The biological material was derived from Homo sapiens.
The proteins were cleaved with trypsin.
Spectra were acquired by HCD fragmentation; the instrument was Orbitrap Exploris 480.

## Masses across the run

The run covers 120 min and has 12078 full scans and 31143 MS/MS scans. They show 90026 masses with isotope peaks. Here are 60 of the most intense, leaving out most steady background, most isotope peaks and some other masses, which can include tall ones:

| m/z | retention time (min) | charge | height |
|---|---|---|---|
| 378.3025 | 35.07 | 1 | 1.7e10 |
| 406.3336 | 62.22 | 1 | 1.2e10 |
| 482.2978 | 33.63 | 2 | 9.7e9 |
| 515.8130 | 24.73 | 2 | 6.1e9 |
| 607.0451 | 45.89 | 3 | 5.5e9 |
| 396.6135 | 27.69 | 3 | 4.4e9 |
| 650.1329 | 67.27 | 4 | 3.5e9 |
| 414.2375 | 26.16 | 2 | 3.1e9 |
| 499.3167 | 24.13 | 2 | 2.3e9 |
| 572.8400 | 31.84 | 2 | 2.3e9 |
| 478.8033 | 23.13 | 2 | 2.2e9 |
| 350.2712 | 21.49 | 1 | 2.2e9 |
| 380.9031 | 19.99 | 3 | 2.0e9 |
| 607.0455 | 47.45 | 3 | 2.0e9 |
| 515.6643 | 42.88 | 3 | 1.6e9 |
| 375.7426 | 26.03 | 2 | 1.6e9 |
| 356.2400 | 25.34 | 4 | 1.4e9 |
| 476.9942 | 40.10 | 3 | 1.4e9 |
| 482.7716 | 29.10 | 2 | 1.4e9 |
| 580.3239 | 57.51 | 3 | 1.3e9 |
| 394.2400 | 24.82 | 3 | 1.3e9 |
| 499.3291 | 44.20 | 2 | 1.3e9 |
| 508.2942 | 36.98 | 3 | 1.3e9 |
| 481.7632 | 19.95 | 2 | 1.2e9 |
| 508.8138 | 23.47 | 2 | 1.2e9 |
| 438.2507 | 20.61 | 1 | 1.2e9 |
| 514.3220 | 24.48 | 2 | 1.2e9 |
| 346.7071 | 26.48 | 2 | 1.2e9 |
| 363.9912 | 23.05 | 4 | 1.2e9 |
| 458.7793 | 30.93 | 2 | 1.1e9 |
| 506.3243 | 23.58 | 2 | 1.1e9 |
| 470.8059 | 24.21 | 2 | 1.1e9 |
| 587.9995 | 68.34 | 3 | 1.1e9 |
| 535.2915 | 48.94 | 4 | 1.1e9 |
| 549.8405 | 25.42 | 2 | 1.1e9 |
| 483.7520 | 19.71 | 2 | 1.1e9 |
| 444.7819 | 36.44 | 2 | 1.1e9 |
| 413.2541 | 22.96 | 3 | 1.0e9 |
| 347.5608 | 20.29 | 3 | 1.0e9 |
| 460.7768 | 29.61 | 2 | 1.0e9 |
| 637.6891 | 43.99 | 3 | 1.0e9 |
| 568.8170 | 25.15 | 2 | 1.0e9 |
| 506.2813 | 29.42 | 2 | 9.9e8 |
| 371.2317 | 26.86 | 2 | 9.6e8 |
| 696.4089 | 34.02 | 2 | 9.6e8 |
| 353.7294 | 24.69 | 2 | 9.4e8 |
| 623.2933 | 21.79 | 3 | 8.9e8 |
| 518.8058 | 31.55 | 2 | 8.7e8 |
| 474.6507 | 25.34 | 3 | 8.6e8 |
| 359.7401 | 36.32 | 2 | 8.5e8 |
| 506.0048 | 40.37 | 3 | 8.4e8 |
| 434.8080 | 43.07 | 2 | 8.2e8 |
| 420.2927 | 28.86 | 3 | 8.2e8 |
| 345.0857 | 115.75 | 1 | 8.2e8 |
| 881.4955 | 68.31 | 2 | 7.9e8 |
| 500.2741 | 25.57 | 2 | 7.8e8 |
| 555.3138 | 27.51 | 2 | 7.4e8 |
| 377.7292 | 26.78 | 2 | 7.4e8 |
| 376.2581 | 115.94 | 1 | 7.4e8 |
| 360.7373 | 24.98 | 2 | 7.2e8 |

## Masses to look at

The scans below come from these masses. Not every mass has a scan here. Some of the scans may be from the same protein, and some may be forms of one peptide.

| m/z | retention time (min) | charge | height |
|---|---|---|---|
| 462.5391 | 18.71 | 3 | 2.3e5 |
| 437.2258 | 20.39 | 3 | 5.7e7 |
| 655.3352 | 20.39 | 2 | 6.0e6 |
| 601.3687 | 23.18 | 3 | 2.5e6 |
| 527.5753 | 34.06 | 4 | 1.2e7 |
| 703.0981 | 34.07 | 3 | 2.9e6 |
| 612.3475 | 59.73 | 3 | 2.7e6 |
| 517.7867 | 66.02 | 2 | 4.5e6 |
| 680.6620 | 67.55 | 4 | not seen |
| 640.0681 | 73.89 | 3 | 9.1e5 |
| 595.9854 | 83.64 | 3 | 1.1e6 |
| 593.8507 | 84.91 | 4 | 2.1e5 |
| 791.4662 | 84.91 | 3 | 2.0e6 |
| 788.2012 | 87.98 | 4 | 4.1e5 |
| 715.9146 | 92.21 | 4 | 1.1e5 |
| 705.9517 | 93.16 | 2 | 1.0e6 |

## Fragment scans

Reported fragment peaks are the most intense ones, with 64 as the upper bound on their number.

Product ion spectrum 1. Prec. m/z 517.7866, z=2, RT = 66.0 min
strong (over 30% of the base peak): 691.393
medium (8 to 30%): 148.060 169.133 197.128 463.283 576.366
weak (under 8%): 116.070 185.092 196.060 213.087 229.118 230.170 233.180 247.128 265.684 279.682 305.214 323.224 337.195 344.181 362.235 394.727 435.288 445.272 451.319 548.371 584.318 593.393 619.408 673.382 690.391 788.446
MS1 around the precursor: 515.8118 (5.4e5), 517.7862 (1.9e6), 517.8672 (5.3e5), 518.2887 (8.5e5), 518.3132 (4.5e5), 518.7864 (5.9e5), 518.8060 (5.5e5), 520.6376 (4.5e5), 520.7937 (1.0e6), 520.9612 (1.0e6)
Assignment: (tmtpro)-GTLDPVE - very strong, 99%
Protein: Heat shock cognate 71 kDa protein (HSPA8, P11142)
Peak assignments: 148.060 = y1, 247.128 = y2, 344.181 = y3, 362.235 = b1, 463.283 = b2, 576.366 = b3, 691.393 = b4, 788.446 = b5, 229.118 = y2-18, 445.272 = b2-18, 673.382 = b4-18, 435.288 = a2, 548.371 = a3, 169.133 = int. PV-28, 185.092 = int. DP-28, 197.128 = int. PV, 213.087 = int. DP, 305.214 = tag ion

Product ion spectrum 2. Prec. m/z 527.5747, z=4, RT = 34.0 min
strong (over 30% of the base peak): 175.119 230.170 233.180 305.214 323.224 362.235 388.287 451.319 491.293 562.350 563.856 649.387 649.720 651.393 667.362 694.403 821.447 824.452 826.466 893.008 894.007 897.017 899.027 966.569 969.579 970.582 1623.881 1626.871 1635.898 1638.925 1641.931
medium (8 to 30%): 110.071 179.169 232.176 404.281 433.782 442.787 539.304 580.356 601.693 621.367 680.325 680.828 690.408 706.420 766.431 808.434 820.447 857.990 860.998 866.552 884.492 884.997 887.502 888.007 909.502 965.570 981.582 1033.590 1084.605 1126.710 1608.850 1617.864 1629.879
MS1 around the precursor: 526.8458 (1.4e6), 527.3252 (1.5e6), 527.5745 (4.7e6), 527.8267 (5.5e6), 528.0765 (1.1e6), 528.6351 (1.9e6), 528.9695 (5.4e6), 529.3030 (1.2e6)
Assignment: (tmtpro)-K(tmtpro)EN(deam)K(tmtpro)NEK(tmtpro) - very strong, 98%
Protein: Protein S100-A9 (S100A9, P06702)
Peak assignments: 451.319 = y1, 580.356 = y2, 694.403 = y3, 1126.710 = y4, 563.856 = y4^2, 621.367 = y5^2, 866.552 = b2, 433.782 = b2^2, 981.582 = b3, 491.293 = b3^2, 562.350 = y2-18, 305.214 = tag ion

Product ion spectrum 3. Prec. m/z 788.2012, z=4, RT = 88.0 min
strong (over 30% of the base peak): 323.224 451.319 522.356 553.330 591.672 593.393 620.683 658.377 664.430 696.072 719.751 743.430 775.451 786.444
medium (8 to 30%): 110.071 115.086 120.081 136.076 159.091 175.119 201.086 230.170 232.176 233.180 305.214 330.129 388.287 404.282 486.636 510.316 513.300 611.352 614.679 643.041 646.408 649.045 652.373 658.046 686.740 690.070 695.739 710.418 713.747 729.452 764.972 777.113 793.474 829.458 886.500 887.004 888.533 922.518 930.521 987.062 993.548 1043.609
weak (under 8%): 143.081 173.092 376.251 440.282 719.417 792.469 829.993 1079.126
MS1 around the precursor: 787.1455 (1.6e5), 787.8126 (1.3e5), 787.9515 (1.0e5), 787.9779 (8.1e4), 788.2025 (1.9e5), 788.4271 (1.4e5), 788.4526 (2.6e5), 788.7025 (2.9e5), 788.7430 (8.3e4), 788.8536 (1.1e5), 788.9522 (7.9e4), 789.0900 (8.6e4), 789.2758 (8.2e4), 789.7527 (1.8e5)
Assignment: (tmtpro)-VLEELHK(tmtpro)AEDSLLAAEEAAAK(tmtpro) - very strong, 99%
Protein: Isoform 6 of Tropomyosin alpha-1 chain (TPM1, P09493-6)
Peak assignments: 451.319 = y1, 522.356 = y2, 593.393 = y3, 664.430 = y4, 793.474 = y5, 922.518 = y6, 993.548 = y7, 404.282 = b1, 646.408 = b3, 775.451 = b4, 888.533 = b5, 513.300 = b6^2, 729.452 = b7^2, 486.636 = b7^3, 764.972 = b8^2, 510.316 = b8^3, 553.330 = b9^3, 887.004 = b10^2, 591.672 = b10^3, 930.521 = b11^2, 620.683 = b11^3, 987.062 = b12^2, 658.377 = b12^3, 1043.609 = b13^2, 696.072 = b13^3, 1079.126 = b14^2, 719.751 = b14^3, 743.430 = b15^3, 786.444 = b16^3, 829.458 = b17^3, 115.086 = int. AA-28, 143.081 = int. AA, 173.092 = int. AE-28, 201.086 = int. AE, 330.129 = int. AEE, 110.071 = Imm-H, 305.214 = tag ion

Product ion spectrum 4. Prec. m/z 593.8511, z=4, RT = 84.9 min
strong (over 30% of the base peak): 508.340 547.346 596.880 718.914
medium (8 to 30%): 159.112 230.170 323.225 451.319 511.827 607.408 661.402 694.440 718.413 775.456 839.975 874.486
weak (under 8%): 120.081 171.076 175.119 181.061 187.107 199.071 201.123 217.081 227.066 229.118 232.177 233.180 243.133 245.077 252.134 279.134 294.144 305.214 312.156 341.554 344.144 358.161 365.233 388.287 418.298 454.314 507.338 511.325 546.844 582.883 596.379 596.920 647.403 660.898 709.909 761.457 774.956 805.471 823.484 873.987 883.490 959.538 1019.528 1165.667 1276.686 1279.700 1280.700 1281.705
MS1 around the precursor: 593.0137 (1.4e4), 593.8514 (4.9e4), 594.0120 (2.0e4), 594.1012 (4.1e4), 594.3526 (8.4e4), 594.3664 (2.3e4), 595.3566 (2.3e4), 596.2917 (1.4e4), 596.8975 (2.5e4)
Assignment: (tmtpro)-LGK(tmtpro)DAVEDLESVGK(tmtpro) - very strong, 99%
Protein: Dermcidin (DCD, P81605), a common contaminant
Peak assignments: 451.319 = y1, 508.340 = y2, 607.408 = y3, 694.440 = y4, 823.484 = y5, 1279.700 = y9, 418.298 = b1, 454.314 = b3^2, 511.827 = b4^2, 547.346 = b5^2, 596.880 = b6^2, 661.402 = b7^2, 718.914 = b8^2, 775.456 = b9^2, 839.975 = b10^2, 883.490 = b11^2, 805.471 = y5-18, 709.909 = b8-18^2, 874.486 = b11-18^2, 159.112 = int. SV-28, 187.107 = int. SV, 199.071 = int. ES-18, 201.123 = int. VE-28, 217.081 = int. ES, 227.066 = int. ED-18, 229.118 = int. VE, 243.133 = int. LE, 245.077 = int. ED, 344.144 = int. VED, 358.161 = int. EDL, 305.214 = tag ion, 1280.700 = y9 isotope, 1281.705 = y9 2nd isotope

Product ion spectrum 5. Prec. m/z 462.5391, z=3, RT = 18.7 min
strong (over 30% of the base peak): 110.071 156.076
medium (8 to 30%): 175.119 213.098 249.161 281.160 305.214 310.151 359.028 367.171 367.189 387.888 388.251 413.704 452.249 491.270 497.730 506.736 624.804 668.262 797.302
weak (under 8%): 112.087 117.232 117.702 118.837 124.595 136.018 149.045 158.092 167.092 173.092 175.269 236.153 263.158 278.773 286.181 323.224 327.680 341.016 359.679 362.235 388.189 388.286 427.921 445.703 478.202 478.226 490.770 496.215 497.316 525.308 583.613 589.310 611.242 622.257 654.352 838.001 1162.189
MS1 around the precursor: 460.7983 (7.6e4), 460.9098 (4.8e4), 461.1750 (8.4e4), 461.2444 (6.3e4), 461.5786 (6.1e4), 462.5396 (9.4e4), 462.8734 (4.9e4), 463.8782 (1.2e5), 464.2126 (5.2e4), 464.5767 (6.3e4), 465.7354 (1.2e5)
Assignment: (tmtpro)-M(ox)HEGDEGPGH - very strong, 99%
Protein: Protein S100-A9 (S100A9, P06702)
Peak assignments: 156.076 = y1, 213.098 = y2, 310.151 = y3, 367.171 = y4, 496.215 = y5, 611.242 = y6, 668.262 = y7, 797.302 = y8, 452.249 = b1, 589.310 = b2, 359.679 = b3^2, 388.189 = b4^2, 445.703 = b5^2, 478.202 = y5-18, 525.308 = b2-64, 654.352 = b3-64, 110.071 = Imm-H, 305.214 = tag ion

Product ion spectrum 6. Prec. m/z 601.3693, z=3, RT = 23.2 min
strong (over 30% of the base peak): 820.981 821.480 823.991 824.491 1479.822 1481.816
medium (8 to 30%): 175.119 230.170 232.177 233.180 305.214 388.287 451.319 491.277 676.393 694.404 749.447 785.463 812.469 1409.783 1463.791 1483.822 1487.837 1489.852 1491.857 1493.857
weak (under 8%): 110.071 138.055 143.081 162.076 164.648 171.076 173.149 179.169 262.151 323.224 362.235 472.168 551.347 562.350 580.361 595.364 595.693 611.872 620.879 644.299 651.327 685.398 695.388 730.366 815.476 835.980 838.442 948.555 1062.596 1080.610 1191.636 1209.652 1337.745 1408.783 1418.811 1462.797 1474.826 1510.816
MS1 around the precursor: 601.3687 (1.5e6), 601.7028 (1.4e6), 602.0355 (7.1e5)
Against scan 2, the neutral mass is about 305.18 Da lighter. Recurring here: scan 2's y1, y2 and y3. Shifted by that mass: that scan's b3 to 676.393.
Assignment: K(tmtpro)ENK(tmtpro)NEK(tmtpro) - moderate, 75%; else (tmtpro)-KENK(tmtpro)NEK(tmtpro) - very weak, 15%
Same sequence; the site is what is uncertain.
Protein: Protein S100-A9 (S100A9, P06702)
Peak assignments, taking the likeliest candidate: 451.319 = y1, 580.361 = y2, 694.404 = y3, 620.879 = y5^2, 685.398 = y6^2, 562.350 = b2, 676.393 = b3, 611.872 = b5^2, 595.364 = prec-18^3, 595.693 = prec-17^3, 305.214 = tag ion

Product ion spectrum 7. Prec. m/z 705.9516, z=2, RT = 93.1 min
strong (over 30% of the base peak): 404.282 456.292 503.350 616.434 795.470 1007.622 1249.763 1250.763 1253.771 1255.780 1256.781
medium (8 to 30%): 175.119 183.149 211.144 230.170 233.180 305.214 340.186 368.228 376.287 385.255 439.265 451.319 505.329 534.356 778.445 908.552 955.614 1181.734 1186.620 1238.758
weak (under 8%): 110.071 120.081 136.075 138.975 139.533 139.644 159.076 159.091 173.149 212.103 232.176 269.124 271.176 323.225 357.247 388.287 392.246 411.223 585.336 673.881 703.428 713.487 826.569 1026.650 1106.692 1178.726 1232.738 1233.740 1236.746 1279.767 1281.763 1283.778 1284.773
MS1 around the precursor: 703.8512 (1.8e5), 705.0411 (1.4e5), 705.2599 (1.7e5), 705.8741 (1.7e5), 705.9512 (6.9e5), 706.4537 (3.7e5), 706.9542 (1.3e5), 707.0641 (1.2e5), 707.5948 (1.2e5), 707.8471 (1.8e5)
Assignment: (tmtpro)-VVLPIEAPIR - very strong, 99%
Protein: Cytochrome c oxidase subunit 2 (MT-CO2, P00403)
Peak assignments: 175.119 = y1, 385.255 = y3, 456.292 = y4, 585.336 = y5, 795.470 = y7, 908.552 = y8, 1007.622 = y9, 404.282 = b1, 503.350 = b2, 616.434 = b3, 713.487 = b4, 826.569 = b5, 955.614 = b6, 1026.650 = b7, 271.176 = y2-17, 368.228 = y3-17, 439.265 = y4-17, 778.445 = y7-17, 376.287 = a1, 340.186 = int. PIE, 411.223 = int. PIEA, 305.214 = tag ion

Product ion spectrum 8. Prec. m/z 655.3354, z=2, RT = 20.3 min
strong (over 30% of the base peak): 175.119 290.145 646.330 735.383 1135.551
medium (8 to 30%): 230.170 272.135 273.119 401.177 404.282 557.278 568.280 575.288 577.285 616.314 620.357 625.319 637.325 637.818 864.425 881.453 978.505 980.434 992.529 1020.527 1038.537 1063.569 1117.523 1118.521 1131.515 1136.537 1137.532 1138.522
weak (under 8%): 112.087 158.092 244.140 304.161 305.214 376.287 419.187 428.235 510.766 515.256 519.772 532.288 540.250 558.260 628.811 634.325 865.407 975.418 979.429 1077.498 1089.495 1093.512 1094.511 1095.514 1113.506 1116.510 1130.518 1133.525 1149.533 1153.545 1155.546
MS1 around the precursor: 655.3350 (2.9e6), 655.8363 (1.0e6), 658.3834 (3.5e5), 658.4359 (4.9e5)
Assignment: (tmtpro)-VSEDERDR - very strong, 98%
Protein: Isoform 6 of Tropomyosin alpha-1 chain (TPM1, P09493-6)
Peak assignments: 175.119 = y1, 290.145 = y2, 575.288 = y4, 404.282 = b1, 620.357 = b3, 735.383 = b4, 864.425 = b5, 1020.527 = b6, 510.766 = b6^2, 1135.551 = b7, 568.280 = b7^2, 158.092 = y1-17, 272.135 = y2-18, 273.119 = y2-17, 428.235 = y3-18, 557.278 = y4-18, 558.260 = y4-17, 401.177 = y6-18^2, 1118.521 = b7-17, 376.287 = a1, 992.529 = a6, 646.330 = prec-18^2, 112.087 = Imm-R-17, 305.214 = tag ion

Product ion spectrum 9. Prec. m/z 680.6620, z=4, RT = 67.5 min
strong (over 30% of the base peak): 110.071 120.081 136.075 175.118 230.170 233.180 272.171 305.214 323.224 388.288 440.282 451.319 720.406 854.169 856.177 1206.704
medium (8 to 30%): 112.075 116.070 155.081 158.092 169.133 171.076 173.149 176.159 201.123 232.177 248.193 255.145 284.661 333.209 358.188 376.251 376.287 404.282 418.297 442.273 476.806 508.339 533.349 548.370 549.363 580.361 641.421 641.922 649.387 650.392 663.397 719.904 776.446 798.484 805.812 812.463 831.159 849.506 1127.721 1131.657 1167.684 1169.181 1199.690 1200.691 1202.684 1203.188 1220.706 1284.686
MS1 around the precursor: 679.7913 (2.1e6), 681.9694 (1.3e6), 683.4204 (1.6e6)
Assignment: no peptide assigned

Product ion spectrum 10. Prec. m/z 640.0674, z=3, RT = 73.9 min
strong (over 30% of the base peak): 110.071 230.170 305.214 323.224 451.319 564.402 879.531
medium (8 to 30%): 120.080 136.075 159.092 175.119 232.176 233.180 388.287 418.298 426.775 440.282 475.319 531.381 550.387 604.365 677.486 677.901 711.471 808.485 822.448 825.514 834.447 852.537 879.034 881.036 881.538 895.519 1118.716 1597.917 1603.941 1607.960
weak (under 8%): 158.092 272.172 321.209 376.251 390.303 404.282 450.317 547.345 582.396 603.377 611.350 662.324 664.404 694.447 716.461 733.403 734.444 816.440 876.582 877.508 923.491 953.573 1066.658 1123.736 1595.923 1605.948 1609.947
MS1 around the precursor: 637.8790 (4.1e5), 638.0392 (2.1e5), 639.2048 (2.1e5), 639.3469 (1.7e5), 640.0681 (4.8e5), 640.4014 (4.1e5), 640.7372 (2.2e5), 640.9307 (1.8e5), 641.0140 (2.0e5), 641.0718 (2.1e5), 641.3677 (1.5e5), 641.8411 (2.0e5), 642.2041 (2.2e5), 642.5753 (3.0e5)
Assignment: (tmtpro)-K(tmtpro)DLQNFLK(tmtpro) - very strong, 99%
Protein: Protein S100-A9 (S100A9, P06702)
Peak assignments: 451.319 = y1, 564.402 = y2, 711.471 = y3, 825.514 = y4, 953.573 = y5, 1066.658 = y6, 852.537 = b2, 426.775 = b2^2, 547.345 = b4^2, 604.365 = b5^2, 677.901 = b6^2, 734.444 = b7^2, 694.447 = y3-17, 808.485 = y4-17, 120.080 = Imm-F, 305.214 = tag ion

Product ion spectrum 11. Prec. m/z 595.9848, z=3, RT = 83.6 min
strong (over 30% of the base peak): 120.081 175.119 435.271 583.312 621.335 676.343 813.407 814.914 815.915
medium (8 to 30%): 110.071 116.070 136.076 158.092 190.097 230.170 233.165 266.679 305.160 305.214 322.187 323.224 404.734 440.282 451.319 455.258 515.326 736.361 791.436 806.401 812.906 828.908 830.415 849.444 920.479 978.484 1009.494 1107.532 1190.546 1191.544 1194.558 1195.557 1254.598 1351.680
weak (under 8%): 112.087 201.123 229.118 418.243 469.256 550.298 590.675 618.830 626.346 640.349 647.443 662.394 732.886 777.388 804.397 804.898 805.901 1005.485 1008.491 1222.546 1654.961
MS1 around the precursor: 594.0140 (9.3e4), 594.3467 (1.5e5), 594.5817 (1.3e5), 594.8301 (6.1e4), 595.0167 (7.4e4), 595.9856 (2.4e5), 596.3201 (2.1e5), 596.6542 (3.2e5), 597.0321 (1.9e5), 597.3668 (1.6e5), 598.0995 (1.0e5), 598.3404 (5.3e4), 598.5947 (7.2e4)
Assignment: (tmtpro)-ARFEELN(deam)ADLFR - very strong, 99%
Protein: Heat shock cognate 71 kDa protein (HSPA8, P11142) (or a close relative)
Peak assignments: 175.119 = y1, 322.187 = y2, 435.271 = y3, 550.298 = y4, 621.335 = y5, 736.361 = y6, 849.444 = y7, 978.484 = y8, 1107.532 = y9, 1254.598 = y10, 266.679 = b2^2, 404.734 = b4^2, 469.256 = b5^2, 583.312 = b7^2, 618.830 = b8^2, 1351.680 = b9, 676.343 = b9^2, 732.886 = b10^2, 158.092 = y1-17, 305.160 = y2-17, 418.243 = y3-17, 515.326 = b2-17, 662.394 = b3-17, 791.436 = b4-17, 920.479 = b5-17, 201.123 = int. LN(deam)-28, 229.118 = int. LN(deam), 112.087 = Imm-R-17, 120.081 = Imm-F, 305.214 = tag ion

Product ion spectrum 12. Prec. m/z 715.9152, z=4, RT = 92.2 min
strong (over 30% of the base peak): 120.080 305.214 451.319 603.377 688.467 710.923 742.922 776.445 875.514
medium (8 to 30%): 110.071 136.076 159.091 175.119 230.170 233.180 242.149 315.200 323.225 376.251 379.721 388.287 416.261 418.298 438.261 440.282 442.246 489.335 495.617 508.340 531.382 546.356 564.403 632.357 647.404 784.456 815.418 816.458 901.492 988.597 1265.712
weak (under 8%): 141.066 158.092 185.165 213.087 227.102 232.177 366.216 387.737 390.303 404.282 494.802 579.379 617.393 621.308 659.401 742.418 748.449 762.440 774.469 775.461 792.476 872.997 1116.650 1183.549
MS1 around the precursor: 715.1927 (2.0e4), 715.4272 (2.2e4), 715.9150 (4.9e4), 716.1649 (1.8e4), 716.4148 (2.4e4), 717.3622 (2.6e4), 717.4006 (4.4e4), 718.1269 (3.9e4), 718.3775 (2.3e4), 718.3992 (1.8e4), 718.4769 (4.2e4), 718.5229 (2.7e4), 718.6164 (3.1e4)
Assignment: (tmtpro)-ALGTEVIQLFPEK(tmtpro)GNM(ox)GK(tmtpro) - very strong, 99%
Protein: Apoptosis-inducing factor 1, mitochondrial (AIFM1, O95831)
Peak assignments: 451.319 = y1, 508.340 = y2, 742.922 = y8^2, 495.617 = y8^3, 816.458 = y9^2, 872.997 = y10^2, 376.251 = b1, 489.335 = b2, 546.356 = b3, 647.404 = b4, 776.445 = b5, 875.514 = b6, 988.597 = b7, 1116.650 = b8, 762.440 = y5-64, 710.923 = y8-64^2, 784.456 = y9-64^2, 748.449 = a5, 227.102 = int. PE, 242.149 = int. IQ, 659.401 = int. PEK(tmtpro), 120.080 = Imm-F, 305.214 = tag ion

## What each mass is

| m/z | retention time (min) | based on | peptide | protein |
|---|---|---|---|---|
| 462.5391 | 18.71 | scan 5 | (tmtpro)-M(ox)HEGDEGPGH | S100A9 |
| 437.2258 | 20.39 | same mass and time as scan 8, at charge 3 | (tmtpro)-VSEDERDR | TPM1 |
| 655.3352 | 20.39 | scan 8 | (tmtpro)-VSEDERDR | TPM1 |
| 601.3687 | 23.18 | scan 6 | K(tmtpro)ENK(tmtpro)NEK(tmtpro) (site uncertain) | S100A9 |
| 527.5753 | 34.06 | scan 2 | (tmtpro)-K(tmtpro)EN(deam)K(tmtpro)NEK(tmtpro) | S100A9 |
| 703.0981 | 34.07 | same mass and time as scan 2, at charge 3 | (tmtpro)-K(tmtpro)EN(deam)K(tmtpro)NEK(tmtpro) | S100A9 |
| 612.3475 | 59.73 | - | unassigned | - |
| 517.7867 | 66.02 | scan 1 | (tmtpro)-GTLDPVE | HSPA8 |
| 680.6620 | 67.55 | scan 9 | unassigned | - |
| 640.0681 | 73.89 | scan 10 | (tmtpro)-K(tmtpro)DLQNFLK(tmtpro) | S100A9 |
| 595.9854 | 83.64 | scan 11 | (tmtpro)-ARFEELN(deam)ADLFR | HSPA8 (or a close relative) |
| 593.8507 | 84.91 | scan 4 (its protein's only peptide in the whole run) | (tmtpro)-LGK(tmtpro)DAVEDLESVGK(tmtpro) | DCD, a contaminant (rests on one peptide) |
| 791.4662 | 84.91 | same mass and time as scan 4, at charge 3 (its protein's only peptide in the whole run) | (tmtpro)-LGK(tmtpro)DAVEDLESVGK(tmtpro) | DCD, a contaminant (rests on one peptide) |
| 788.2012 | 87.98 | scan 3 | (tmtpro)-VLEELHK(tmtpro)AEDSLLAAEEAAAK(tmtpro) | TPM1 |
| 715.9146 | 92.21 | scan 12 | (tmtpro)-ALGTEVIQLFPEK(tmtpro)GNM(ox)GK(tmtpro) | AIFM1 |
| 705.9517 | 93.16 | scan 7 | (tmtpro)-VVLPIEAPIR | MT-CO2 |

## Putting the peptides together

- Scans 1 and 11: 2 peptides of Heat shock cognate 71 kDa protein (HSPA8, P11142). These scans cover residues 300-318 of its 646 residues. 1 of the peptides could also come from a close relative.
- Scans 2, 5, 6 and 10: 3 peptides of Protein S100-A9 (S100A9, P06702). These scans cover residues 43-57 and 94-103 of its 114 residues.
- Scans 3 and 8: 2 peptides of Isoform 6 of Tropomyosin alpha-1 chain (TPM1, P09493-6). These scans cover residues 52-80 of its 284 residues.